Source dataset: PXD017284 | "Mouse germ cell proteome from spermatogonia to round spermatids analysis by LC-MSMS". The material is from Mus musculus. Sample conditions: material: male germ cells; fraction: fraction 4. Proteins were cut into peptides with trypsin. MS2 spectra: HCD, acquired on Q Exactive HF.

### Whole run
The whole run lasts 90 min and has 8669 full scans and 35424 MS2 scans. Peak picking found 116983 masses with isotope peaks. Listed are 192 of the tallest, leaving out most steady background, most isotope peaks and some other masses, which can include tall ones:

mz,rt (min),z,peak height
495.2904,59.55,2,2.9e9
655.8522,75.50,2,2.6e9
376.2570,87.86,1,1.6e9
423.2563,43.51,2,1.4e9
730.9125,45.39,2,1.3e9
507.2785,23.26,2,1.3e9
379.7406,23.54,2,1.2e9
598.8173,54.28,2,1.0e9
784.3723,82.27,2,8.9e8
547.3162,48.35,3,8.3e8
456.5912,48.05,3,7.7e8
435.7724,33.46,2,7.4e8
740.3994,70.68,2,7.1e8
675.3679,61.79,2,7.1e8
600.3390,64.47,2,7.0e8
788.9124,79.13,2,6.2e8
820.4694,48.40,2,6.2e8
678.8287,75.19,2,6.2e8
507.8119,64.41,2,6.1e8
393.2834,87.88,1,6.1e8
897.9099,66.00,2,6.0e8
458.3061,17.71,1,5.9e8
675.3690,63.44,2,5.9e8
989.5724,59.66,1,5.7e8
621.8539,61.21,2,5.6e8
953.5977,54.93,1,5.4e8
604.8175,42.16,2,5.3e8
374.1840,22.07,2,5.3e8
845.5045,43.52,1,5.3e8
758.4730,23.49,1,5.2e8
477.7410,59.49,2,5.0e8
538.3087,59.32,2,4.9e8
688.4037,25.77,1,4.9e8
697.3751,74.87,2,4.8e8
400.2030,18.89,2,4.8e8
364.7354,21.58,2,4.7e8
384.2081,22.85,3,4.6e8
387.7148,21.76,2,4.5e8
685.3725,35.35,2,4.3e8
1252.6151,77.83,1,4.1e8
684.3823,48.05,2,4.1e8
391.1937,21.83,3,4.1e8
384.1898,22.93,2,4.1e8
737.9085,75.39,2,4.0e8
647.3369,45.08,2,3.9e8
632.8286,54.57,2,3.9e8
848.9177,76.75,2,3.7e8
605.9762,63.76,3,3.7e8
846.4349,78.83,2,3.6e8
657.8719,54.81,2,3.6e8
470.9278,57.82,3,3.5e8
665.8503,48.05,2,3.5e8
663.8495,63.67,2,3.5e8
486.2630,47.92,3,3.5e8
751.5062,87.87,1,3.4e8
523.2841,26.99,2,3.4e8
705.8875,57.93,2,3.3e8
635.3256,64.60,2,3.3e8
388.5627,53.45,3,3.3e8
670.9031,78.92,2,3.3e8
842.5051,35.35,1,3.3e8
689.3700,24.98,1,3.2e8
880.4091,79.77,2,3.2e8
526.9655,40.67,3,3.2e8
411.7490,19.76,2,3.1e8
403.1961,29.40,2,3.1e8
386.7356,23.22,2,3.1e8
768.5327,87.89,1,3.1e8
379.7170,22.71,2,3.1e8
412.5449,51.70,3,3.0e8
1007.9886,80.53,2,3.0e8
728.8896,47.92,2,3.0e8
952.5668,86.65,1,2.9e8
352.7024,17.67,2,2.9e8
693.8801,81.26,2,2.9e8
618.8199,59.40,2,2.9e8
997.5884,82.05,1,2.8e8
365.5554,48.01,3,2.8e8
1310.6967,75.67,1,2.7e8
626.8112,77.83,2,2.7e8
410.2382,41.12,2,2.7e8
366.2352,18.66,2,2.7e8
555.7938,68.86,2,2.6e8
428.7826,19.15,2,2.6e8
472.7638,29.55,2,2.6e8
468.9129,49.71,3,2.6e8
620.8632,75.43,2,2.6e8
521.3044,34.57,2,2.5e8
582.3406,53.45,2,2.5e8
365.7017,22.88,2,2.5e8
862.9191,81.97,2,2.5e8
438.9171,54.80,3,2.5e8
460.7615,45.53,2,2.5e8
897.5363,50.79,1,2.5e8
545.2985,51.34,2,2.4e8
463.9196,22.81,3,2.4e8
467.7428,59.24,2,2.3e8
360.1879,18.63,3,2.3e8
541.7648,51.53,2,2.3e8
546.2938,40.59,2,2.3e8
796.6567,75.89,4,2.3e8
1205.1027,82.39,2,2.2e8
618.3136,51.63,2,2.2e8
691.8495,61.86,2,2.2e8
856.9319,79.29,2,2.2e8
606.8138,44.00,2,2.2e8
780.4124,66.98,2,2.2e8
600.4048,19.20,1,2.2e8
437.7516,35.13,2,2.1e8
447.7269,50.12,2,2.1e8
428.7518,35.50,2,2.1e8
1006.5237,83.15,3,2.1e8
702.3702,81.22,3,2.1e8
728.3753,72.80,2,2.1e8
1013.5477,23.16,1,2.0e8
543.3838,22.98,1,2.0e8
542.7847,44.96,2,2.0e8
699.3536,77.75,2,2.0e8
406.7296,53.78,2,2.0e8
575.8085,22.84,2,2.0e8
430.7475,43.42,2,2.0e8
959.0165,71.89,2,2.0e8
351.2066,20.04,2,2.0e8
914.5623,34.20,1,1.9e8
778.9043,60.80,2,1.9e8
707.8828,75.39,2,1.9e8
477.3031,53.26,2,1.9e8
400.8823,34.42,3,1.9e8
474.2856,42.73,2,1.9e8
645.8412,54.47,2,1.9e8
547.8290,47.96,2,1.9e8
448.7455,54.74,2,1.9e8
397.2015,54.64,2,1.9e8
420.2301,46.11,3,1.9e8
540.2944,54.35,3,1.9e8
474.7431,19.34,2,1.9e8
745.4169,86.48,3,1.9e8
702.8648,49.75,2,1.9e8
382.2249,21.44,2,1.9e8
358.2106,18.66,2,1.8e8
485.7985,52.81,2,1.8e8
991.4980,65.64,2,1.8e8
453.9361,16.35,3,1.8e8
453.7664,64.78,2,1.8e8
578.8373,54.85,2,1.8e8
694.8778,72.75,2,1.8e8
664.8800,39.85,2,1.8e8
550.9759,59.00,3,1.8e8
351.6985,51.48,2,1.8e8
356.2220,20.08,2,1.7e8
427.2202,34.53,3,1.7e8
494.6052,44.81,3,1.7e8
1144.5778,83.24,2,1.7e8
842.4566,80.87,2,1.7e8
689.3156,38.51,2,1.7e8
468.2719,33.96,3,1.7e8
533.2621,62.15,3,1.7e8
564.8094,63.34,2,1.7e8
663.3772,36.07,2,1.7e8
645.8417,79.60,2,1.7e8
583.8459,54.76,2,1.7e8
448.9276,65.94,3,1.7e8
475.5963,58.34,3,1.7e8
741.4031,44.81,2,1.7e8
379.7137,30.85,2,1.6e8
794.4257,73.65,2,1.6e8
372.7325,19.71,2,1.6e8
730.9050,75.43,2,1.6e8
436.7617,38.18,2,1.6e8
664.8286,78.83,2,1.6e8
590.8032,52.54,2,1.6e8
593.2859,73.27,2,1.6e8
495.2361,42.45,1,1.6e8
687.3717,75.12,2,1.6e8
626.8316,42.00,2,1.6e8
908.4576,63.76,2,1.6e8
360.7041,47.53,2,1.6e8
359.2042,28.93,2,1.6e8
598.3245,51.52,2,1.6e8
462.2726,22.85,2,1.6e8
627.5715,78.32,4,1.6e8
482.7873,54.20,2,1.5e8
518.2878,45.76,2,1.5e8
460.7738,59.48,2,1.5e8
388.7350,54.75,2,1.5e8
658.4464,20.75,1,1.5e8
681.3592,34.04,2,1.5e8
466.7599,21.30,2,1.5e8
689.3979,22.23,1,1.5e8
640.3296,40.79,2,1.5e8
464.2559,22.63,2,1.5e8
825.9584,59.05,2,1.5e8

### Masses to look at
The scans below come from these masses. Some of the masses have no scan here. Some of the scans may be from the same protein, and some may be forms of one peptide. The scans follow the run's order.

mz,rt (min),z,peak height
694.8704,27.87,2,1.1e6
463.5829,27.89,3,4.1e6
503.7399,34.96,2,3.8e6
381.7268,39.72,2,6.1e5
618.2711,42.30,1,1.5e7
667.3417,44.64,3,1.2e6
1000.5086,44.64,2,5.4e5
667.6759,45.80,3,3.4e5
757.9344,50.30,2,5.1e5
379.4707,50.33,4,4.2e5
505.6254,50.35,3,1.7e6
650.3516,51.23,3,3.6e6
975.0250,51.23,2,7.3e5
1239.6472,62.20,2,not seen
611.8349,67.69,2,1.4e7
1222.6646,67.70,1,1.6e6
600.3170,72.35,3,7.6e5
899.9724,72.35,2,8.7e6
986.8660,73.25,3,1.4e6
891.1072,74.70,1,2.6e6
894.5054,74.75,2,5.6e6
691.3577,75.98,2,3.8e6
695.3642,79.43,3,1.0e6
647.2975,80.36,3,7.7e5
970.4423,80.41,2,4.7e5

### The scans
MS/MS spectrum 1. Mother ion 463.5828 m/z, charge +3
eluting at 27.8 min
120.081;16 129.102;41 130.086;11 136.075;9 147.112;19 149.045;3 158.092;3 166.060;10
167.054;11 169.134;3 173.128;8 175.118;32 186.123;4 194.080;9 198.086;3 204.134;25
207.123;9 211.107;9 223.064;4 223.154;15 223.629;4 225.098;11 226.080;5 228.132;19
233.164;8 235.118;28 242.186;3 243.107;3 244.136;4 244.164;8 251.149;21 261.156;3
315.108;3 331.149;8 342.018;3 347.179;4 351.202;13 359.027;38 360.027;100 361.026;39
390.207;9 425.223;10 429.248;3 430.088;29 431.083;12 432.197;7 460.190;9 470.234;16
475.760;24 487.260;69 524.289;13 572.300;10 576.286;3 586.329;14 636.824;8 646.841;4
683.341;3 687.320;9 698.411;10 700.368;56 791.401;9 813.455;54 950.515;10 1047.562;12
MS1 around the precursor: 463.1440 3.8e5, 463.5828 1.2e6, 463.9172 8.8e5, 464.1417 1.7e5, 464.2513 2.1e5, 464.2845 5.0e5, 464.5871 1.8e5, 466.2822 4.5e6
Candidate sequences:
* VQNPHLNVPSQR - 0.99
Annotation: y1 (175.118), y3 (390.207), y4 (487.260), y4²⁺ (244.136), y5 (586.329), y6 (700.368), y7 (813.455), y8 (950.515), y8²⁺ (475.760), y9 (1047.562), y9²⁺ (524.289), b2 (228.132), b5 (576.286), y1-NH3 (158.092), y4-NH3 (470.234), y6-NH3 (683.341), y10-H2O²⁺ (572.300), y11-NH3²⁺ (636.824), b2-NH3 (211.107)

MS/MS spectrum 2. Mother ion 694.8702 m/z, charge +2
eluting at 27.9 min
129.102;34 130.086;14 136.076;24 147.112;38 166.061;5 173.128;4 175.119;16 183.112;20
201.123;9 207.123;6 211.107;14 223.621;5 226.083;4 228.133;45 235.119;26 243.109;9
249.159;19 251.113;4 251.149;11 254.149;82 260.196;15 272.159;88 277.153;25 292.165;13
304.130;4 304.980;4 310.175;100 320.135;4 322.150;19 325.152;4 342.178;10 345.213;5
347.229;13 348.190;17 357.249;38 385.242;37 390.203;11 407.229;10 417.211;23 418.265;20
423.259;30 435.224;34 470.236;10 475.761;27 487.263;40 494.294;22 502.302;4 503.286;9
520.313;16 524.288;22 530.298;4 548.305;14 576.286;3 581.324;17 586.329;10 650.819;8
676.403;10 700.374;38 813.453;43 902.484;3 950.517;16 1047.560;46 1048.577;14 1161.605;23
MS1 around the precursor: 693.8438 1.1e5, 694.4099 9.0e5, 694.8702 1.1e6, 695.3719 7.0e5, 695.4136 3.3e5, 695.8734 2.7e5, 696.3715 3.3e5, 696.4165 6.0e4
Same neutral mass as scan 1, in a different charge state and at about the same time. Recurring here: that scan's y4, y5, y6, y7, y8, y8²⁺, y9 and y9²⁺.
Candidate sequences:
* VQNPHLNVPSQR - 0.99
Annotation: y1 (175.119), y3 (390.203), y4 (487.263), y5 (586.329), y6 (700.374), y7 (813.453), y7²⁺ (407.229), y8 (950.517), y8²⁺ (475.761), y9 (1047.560), y9²⁺ (524.288), y10 (1161.605), b2 (228.133), b3 (342.178), b5 (576.286), b8 (902.484), y4-NH3 (470.236), b2-NH3 (211.107), b3-NH3 (325.152)

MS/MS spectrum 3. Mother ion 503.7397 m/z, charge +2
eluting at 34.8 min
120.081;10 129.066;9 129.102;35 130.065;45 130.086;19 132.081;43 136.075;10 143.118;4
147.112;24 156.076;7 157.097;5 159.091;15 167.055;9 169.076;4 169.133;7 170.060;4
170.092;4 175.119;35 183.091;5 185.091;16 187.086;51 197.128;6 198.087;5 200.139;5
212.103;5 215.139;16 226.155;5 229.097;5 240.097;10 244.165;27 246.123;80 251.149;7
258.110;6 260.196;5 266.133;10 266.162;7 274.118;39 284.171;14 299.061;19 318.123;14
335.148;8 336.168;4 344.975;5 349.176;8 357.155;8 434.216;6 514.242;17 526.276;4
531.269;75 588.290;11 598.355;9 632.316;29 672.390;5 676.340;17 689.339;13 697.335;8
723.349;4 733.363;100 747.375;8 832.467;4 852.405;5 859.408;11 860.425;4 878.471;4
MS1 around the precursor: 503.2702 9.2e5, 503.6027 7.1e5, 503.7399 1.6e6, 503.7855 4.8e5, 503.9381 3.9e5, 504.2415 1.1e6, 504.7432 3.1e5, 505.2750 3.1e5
Candidate sequences:
* SWTTPVC[+57.0215]R - 0.99
Annotation: y1 (175.119), y2 (335.148), y3 (434.216), y4 (531.269), y5 (632.316), y6 (733.363), b2 (274.118), y2-NH3 (318.123), y4-NH3 (514.242), b3-H2O (357.155), a2 (246.123), PV-CO internal (169.133), PV internal (197.128), imm W (159.091)

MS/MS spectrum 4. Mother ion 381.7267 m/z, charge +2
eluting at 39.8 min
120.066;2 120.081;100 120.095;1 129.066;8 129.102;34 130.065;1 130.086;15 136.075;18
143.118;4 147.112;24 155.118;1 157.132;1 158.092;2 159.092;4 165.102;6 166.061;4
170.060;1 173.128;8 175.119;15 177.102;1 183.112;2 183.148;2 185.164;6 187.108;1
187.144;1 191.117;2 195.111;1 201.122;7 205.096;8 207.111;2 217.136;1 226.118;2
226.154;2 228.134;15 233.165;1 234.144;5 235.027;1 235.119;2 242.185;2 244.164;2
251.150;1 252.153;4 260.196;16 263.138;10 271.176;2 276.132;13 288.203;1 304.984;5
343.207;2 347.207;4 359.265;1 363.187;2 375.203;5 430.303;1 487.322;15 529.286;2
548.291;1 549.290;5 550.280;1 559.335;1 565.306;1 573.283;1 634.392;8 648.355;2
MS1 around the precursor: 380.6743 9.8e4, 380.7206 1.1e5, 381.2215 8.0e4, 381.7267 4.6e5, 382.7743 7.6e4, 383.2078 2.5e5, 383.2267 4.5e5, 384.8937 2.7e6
Candidate sequences:
* GAFGAVIK - 0.99
Annotation: y1 (147.112), y2 (260.196), y3 (359.265), y4 (430.303), y5 (487.322), y5²⁺ (244.164), y6 (634.392), b2 (129.066), b3 (276.132), y1-H2O (129.102), y1-NH3 (130.086), y2-H2O (242.185), FG-CO internal (177.102), FG internal (205.096), GAV internal (228.134), FGAV internal (375.203), imm F (120.081)

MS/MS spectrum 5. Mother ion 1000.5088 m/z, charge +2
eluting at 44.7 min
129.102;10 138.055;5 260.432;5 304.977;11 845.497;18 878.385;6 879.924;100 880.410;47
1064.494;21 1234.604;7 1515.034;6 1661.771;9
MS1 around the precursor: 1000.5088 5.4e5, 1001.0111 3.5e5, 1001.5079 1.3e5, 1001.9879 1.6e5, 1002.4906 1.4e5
Candidate sequences:
* KLPPGSWAVSVQSEQSGSR - 0.90
Annotation: y8 (878.385), y10 (1064.494), y12 (1234.604), y16 (1661.771), y17²⁺ (879.924)

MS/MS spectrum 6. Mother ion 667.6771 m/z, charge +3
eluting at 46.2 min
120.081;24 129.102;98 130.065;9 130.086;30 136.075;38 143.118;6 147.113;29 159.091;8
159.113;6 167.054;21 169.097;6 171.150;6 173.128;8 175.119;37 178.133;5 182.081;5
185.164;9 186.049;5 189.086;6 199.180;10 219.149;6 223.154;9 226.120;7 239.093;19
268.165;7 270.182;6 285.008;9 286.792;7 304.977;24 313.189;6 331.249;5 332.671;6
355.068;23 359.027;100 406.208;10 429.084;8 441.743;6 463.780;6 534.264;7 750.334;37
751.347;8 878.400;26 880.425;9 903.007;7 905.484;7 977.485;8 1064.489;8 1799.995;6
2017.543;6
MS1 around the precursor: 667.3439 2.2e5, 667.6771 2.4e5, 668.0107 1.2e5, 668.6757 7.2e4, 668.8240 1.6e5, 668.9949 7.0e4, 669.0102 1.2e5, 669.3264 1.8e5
Candidate sequences:
* KLPPGSWAVSVQSEQSGSR with an M+1 precursor - 0.90
Annotation: y1 (175.119), y4 (406.208), y5 (534.264), y7 (750.334), y8 (878.400), y10 (1064.489), imm W (159.091)

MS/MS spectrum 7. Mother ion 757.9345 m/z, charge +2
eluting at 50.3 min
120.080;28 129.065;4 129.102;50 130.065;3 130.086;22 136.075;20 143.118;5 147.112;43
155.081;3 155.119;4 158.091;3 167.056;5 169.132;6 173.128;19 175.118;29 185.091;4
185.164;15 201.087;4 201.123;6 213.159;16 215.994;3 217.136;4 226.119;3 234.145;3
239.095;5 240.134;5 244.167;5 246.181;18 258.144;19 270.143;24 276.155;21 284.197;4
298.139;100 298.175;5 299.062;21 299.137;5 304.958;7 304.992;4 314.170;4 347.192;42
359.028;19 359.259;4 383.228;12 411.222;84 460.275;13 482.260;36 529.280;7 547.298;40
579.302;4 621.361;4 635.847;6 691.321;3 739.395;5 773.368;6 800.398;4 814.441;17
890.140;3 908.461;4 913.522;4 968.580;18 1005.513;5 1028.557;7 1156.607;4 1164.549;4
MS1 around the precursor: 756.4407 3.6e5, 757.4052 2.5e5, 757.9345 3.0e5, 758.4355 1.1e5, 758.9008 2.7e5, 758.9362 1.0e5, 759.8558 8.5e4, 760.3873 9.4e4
Candidate sequences:
* RFKDPGLVDQLVK - 0.99
Annotation: y1 (147.112), y2 (246.181), y3 (359.259), y9 (968.580), b4 (547.298), b7 (814.441), b8 (913.522), b9 (1028.557), b10 (1156.607), y1-H2O (129.102), y1-NH3 (130.086), b4-H2O (529.280), PGLVD internal (482.260), imm F (120.080)

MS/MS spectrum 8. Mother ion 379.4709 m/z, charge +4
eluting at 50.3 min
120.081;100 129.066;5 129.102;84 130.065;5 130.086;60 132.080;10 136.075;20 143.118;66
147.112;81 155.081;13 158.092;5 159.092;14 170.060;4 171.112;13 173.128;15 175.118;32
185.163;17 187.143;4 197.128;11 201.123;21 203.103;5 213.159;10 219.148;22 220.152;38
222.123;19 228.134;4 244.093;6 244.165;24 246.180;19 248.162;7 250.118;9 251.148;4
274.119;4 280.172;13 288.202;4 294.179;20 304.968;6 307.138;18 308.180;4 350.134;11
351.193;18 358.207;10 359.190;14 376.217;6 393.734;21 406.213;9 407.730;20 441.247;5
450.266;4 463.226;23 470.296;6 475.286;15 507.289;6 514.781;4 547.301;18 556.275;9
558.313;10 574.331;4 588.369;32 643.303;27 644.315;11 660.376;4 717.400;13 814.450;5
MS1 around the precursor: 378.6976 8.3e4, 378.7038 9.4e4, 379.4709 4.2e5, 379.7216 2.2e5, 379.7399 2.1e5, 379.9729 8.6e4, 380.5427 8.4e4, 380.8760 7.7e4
Same neutral mass as scan 7, at another charge and at about the same time. Recurring here: that scan's b4, b7, y1 and y2.
Candidate sequences:
* RFKDPGLVDQLVK - 0.99
Annotation: y1 (147.112), y2 (246.180), y4²⁺ (244.165), b4 (547.301), b6²⁺ (351.193), b7 (814.450), b7²⁺ (407.730), b9²⁺ (514.781), y1-H2O (129.102), y1-NH3 (130.086), y4-NH3 (470.296), imm F (120.081)

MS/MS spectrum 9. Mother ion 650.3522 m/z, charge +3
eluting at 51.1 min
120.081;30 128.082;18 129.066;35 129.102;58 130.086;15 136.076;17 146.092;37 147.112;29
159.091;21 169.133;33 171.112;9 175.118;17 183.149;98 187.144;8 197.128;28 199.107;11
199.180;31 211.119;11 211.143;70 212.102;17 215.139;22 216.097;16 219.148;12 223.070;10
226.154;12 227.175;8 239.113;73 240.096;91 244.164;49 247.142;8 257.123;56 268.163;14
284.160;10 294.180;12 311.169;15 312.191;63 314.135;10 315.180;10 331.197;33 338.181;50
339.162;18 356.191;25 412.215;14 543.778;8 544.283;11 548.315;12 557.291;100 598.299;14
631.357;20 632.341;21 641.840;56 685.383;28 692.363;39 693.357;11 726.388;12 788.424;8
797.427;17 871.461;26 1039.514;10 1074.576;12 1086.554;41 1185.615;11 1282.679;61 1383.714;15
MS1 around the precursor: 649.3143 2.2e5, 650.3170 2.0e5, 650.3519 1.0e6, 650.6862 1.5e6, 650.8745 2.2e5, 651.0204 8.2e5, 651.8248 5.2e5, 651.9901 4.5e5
Candidate sequences:
* QQVPITPVSQWKPESPK - 0.99
Annotation: y1 (147.112), y2 (244.164), y3 (331.197), y5 (557.291), y6 (685.383), y7 (871.461), y9 (1086.554), y9²⁺ (543.778), y10 (1185.615), y11 (1282.679), y11²⁺ (641.840), y12 (1383.714), y12²⁺ (692.363), y14²⁺ (797.427), b2 (257.123), b3 (356.191), y1-H2O (129.102), y1-NH3 (130.086), y2-H2O (226.154), y14-H2O²⁺ (788.424), b2-H2O (239.113), b2-NH3 (240.096), b3-H2O (338.181), b3-NH3 (339.162), b5-H2O (548.315), VP-CO internal (169.133), TP-CO internal (171.112), PI-CO internal (183.149), IT-CO internal (187.144), VP internal (197.128), TP internal (199.107), PI internal (211.143), IT internal (215.139), SQ internal (216.097), PVS internal (284.160), PIT-H2O internal (294.180), PIT internal (312.191), PES internal (314.135), WK internal (315.180), PVSQ internal (412.215), PVSQW internal (598.299), PVSQWK internal (726.388), imm W (159.091), y9²⁺ 13C (544.283)

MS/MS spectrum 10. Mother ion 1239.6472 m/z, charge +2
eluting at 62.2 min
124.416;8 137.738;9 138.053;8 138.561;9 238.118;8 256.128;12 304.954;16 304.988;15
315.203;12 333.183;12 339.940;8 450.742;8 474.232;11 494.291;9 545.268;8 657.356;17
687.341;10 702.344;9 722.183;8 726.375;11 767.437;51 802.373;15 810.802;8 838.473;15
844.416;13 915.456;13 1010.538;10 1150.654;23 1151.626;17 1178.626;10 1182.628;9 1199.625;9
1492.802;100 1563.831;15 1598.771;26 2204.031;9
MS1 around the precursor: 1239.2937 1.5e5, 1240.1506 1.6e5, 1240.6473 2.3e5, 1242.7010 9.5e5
Candidate sequences:
* LADPSAFAAAAPAAAATTAAPAAAAAPAK - 0.90
Annotation: y3 (315.203), y9 (767.437), y10 (838.473), y14 (1182.628), y18 (1492.802), y19 (1563.831), b7 (702.344), b9 (844.416), b10 (915.456), PSA-H2O internal (238.118), PSA internal (256.128), PSAFA internal (474.232), PSAFAA internal (545.268)

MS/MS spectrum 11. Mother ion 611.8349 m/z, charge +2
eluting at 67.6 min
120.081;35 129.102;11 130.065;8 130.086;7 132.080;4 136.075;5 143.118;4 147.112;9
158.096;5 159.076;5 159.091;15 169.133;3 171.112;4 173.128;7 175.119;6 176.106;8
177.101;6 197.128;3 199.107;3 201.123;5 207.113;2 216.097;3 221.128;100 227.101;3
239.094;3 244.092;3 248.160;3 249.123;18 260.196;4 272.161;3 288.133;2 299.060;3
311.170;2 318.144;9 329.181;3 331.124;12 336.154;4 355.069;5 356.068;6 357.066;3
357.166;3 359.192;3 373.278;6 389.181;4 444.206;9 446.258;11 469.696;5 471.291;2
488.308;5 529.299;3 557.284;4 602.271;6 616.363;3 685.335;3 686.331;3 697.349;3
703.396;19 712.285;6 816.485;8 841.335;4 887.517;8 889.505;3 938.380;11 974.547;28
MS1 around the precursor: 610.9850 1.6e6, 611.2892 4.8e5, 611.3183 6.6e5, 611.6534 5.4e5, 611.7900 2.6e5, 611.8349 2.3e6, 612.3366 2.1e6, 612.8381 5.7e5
Candidate sequences:
* TFSALSQDLLK - 0.99
Annotation: y1 (147.112), y2 (260.196), y3 (373.278), y4 (488.308), y5 (616.363), y6 (703.396), y7 (816.485), y8 (887.517), y9 (974.547), b2 (249.123), b3 (336.154), y1-H2O (129.102), y1-NH3 (130.086), b3-H2O (318.144), b4-H2O (389.181), a2 (221.128), SA internal (159.076), LS-CO internal (173.128), LS internal (201.123), SQ internal (216.097), QD internal (244.092), SAL internal (272.161), LSQ-H2O internal (311.170), LSQ internal (329.181), SQD internal (331.124), SALS internal (359.192), LSQD internal (444.206), imm F (120.081)

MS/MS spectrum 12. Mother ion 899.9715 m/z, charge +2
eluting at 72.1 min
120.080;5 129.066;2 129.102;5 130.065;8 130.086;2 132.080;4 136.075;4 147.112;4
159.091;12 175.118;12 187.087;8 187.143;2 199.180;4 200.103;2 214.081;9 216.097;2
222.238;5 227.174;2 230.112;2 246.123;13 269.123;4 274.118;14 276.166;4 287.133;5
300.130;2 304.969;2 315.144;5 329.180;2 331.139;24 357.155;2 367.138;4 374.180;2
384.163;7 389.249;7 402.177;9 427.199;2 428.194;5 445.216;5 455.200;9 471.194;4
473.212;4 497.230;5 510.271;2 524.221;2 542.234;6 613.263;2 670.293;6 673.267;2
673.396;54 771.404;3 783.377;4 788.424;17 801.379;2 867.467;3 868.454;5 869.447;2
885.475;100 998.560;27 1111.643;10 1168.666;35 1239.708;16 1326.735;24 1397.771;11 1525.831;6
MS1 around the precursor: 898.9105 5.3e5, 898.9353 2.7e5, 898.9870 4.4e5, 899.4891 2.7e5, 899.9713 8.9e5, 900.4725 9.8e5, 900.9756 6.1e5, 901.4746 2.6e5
Candidate sequences:
* SWGAASAGLLPN[+0.9840]GQVLTR - 0.99
Annotation: y1 (175.118), y2 (276.166), y3 (389.249), y6 (673.396), y7 (788.424), y8 (885.475), y9 (998.560), y10 (1111.643), y11 (1168.666), y12 (1239.708), y13 (1326.735), y14 (1397.771), y16 (1525.831), b2 (274.118), b3 (331.139), b4 (402.177), b5 (473.212), b9 (801.379), y7-NH3 (771.404), y8-H2O (867.467), y8-NH3 (868.454), b4-H2O (384.163), b5-H2O (455.200), b6-H2O (542.234), b8-H2O (670.293), b9-H2O (783.377), a2 (246.123), a4 (374.180), a5 (445.216), GA internal (129.066), LL-CO internal (199.180), GAA internal (200.103), SAG internal (216.097), LL internal (227.174), AAS internal (230.112), GAAS internal (287.133), WGA internal (315.144), SAGL internal (329.180), PN[+0.9840]GQV internal (497.230), imm W (159.091)

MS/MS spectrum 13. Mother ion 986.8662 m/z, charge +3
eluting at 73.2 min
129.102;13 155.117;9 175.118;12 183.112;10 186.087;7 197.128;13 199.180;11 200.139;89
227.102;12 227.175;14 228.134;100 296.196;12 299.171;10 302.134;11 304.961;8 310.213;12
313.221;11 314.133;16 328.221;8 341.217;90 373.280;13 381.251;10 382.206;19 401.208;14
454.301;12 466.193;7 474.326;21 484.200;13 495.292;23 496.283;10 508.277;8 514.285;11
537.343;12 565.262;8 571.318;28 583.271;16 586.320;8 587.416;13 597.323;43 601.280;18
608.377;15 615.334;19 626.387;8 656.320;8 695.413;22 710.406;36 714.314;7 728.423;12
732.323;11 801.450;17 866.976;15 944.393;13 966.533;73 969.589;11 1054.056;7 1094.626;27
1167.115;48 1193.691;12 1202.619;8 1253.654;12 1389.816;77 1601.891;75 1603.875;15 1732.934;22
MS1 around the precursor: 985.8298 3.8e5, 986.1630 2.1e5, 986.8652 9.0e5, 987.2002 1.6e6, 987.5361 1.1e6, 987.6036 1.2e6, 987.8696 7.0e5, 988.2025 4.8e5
Candidate sequences:
* NILLTAPESSTVMPDPVVKPAQVPEVAR - 0.99
Annotation: y1 (175.118), y5 (571.318), y9 (966.533), y10 (1094.626), y11 (1193.691), y13 (1389.816), y13²⁺ (695.413), y15 (1601.891), y15²⁺ (801.450), y16 (1732.934), y16²⁺ (866.976), y20²⁺ (1054.056), y22²⁺ (1167.115), y23²⁺ (1202.619), b2 (228.134), b3 (341.217), b4 (454.301), b6 (626.387), b5-H2O (537.343), b6-H2O (608.377), a2 (200.139), a3 (313.221), PV internal (197.128), IL-CO internal (199.180), PE internal (227.102), IL internal (227.175), PVV internal (296.196), AQV internal (299.171), LLT-H2O internal (310.213), PES internal (314.133), LLT internal (328.221), PDPVV internal (508.277), PESSTV internal (601.280)

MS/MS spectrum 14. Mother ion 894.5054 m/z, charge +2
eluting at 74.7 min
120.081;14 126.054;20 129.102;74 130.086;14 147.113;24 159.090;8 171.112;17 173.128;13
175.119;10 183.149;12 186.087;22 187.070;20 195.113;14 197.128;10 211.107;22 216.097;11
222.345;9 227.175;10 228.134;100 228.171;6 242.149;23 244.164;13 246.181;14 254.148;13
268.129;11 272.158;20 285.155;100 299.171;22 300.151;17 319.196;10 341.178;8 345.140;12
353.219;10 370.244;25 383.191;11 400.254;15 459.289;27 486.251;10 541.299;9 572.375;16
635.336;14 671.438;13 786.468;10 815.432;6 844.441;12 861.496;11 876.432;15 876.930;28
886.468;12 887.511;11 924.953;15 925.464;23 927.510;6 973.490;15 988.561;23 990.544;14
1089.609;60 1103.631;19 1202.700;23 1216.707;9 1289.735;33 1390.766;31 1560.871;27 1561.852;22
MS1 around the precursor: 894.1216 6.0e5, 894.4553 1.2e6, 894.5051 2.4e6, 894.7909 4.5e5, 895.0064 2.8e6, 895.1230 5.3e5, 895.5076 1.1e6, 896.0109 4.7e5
Candidate sequences:
* VQGLTSITTTDVINVVK - 0.99
Annotation: y1 (147.113), y2 (246.181), y4 (459.289), y5 (572.375), y6 (671.438), y7 (786.468), y8 (887.511), y9 (988.561), y10 (1089.609), y11 (1202.700), y12 (1289.735), y13 (1390.766), y15 (1560.871), b2 (228.134), b3 (285.155), y1-H2O (129.102), y1-NH3 (130.086), y2-H2O (228.171), b2-NH3 (211.107), b3-NH3 (268.129), GL internal (171.112), QG internal (186.087), GLT-H2O internal (254.148), GLT internal (272.158), QGL internal (299.171)

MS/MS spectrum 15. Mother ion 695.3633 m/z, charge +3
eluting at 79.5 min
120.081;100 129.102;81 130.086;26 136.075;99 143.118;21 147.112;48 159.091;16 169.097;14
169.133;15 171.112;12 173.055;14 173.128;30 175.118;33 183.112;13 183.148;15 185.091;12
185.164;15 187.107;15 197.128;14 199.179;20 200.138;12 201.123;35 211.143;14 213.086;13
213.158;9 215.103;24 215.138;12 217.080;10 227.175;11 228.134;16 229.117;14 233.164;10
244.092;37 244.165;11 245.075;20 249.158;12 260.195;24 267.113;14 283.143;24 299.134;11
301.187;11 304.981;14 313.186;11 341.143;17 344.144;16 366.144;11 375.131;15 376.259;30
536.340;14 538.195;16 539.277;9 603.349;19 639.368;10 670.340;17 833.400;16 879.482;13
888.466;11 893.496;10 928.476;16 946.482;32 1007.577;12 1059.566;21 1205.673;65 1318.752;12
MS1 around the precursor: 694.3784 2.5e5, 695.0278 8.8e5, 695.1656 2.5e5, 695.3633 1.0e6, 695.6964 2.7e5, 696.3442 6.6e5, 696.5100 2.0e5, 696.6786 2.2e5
Candidate sequences:
* GGLN[+0.9840]GAMYLPSKELDYLIK with an M+1 precursor - 0.85
Annotation: y1 (147.112), y2 (260.195), y4 (536.340), y7 (893.496), y10 (1205.673), y11 (1318.752), y16²⁺ (928.476), b3 (228.134), y1-H2O (129.102), y1-NH3 (130.086), a3 (200.138), N[+0.9840]GA internal (244.092), PSK internal (313.186), AMY internal (366.144), N[+0.9840]GAM internal (375.131), PSKELD internal (670.340), imm Y (136.075)

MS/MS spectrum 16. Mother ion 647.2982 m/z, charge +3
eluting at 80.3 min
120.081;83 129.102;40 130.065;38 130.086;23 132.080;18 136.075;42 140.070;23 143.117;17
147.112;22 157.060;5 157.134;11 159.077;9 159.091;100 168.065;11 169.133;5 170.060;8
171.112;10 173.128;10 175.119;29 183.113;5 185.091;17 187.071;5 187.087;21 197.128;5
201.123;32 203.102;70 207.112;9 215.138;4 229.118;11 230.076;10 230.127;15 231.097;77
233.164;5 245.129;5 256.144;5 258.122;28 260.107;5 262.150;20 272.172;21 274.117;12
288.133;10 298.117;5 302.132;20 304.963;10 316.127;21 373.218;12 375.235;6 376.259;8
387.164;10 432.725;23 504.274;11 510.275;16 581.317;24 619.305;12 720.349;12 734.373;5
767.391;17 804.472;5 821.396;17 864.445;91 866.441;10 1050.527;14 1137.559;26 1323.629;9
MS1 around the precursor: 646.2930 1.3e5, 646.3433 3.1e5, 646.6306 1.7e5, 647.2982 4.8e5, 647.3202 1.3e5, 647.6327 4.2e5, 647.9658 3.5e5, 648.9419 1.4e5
Candidate sequences:
* TEAWEWSWPWAHTPR - 0.99
Annotation: y1 (175.119), y2 (272.172), y3 (373.218), y4 (510.275), y5 (581.317), y6 (767.391), y7 (864.445), y7²⁺ (432.725), y8 (1050.527), y9 (1137.559), y10 (1323.629), b2 (231.097), b3 (302.132), a2 (203.102), AW-CO internal (230.127), AW internal (258.122), WS internal (274.117), WE-CO internal (288.133), WE-H2O internal (298.117), WE internal (316.127), EAW internal (387.164), imm W (159.091)

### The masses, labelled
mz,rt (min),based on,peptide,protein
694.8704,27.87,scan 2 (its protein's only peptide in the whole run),VQNPHLNVPSQR,Akap11 (rests on one peptide)
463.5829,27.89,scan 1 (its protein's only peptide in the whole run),VQNPHLNVPSQR,Akap11 (rests on one peptide)
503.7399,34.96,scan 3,SWTTPVC[+57.0215]R,Caprin2
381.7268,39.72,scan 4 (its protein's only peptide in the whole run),GAFGAVIK,Eif2ak4 (rests on one peptide)
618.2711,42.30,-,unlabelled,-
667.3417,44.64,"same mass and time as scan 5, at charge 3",KLPPGSWAVSVQSEQSGSR,Caprin2
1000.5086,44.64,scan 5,KLPPGSWAVSVQSEQSGSR,Caprin2
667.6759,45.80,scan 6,KLPPGSWAVSVQSEQSGSR with an M+1 precursor,Caprin2
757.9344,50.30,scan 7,RFKDPGLVDQLVK,Sars1
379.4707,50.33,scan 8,RFKDPGLVDQLVK,Sars1
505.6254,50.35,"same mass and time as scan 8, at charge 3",RFKDPGLVDQLVK,Sars1
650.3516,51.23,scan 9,QQVPITPVSQWKPESPK,Caprin2
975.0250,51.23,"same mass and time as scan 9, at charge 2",QQVPITPVSQWKPESPK,Caprin2
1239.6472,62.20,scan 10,LADPSAFAAAAPAAAATTAAPAAAAAPAK,Rplp0
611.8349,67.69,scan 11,TFSALSQDLLK,Caprin2
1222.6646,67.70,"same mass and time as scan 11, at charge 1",TFSALSQDLLK,Caprin2
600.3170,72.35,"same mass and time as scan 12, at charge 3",SWGAASAGLLPN[+0.9840]GQVLTR,Caprin2
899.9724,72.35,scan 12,SWGAASAGLLPN[+0.9840]GQVLTR,Caprin2
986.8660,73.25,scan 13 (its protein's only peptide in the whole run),NILLTAPESSTVMPDPVVKPAQVPEVAR,Cenpt (rests on one peptide)
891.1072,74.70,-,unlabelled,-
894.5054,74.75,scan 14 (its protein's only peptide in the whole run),VQGLTSITTTDVINVVK,"Predicted gene, 61617 (A0ABA7IXC7) (rests on one peptide)"
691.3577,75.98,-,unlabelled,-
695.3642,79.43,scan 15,GGLN[+0.9840]GAMYLPSKELDYLIK with an M+1 precursor,Caprin2
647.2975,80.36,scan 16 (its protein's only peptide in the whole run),TEAWEWSWPWAHTPR,Abca2 (rests on one peptide)
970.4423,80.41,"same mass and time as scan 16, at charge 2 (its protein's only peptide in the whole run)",TEAWEWSWPWAHTPR,Abca2 (rests on one peptide)

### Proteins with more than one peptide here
- Scans 3, 5, 6, 9, 11, 12 and 15: 6 peptides of Caprin-2 (Caprin2, Q05A80). These scans cover residues 102-112, 157-175, 370-386, 417-443 and 477-494 of its 1031 residues.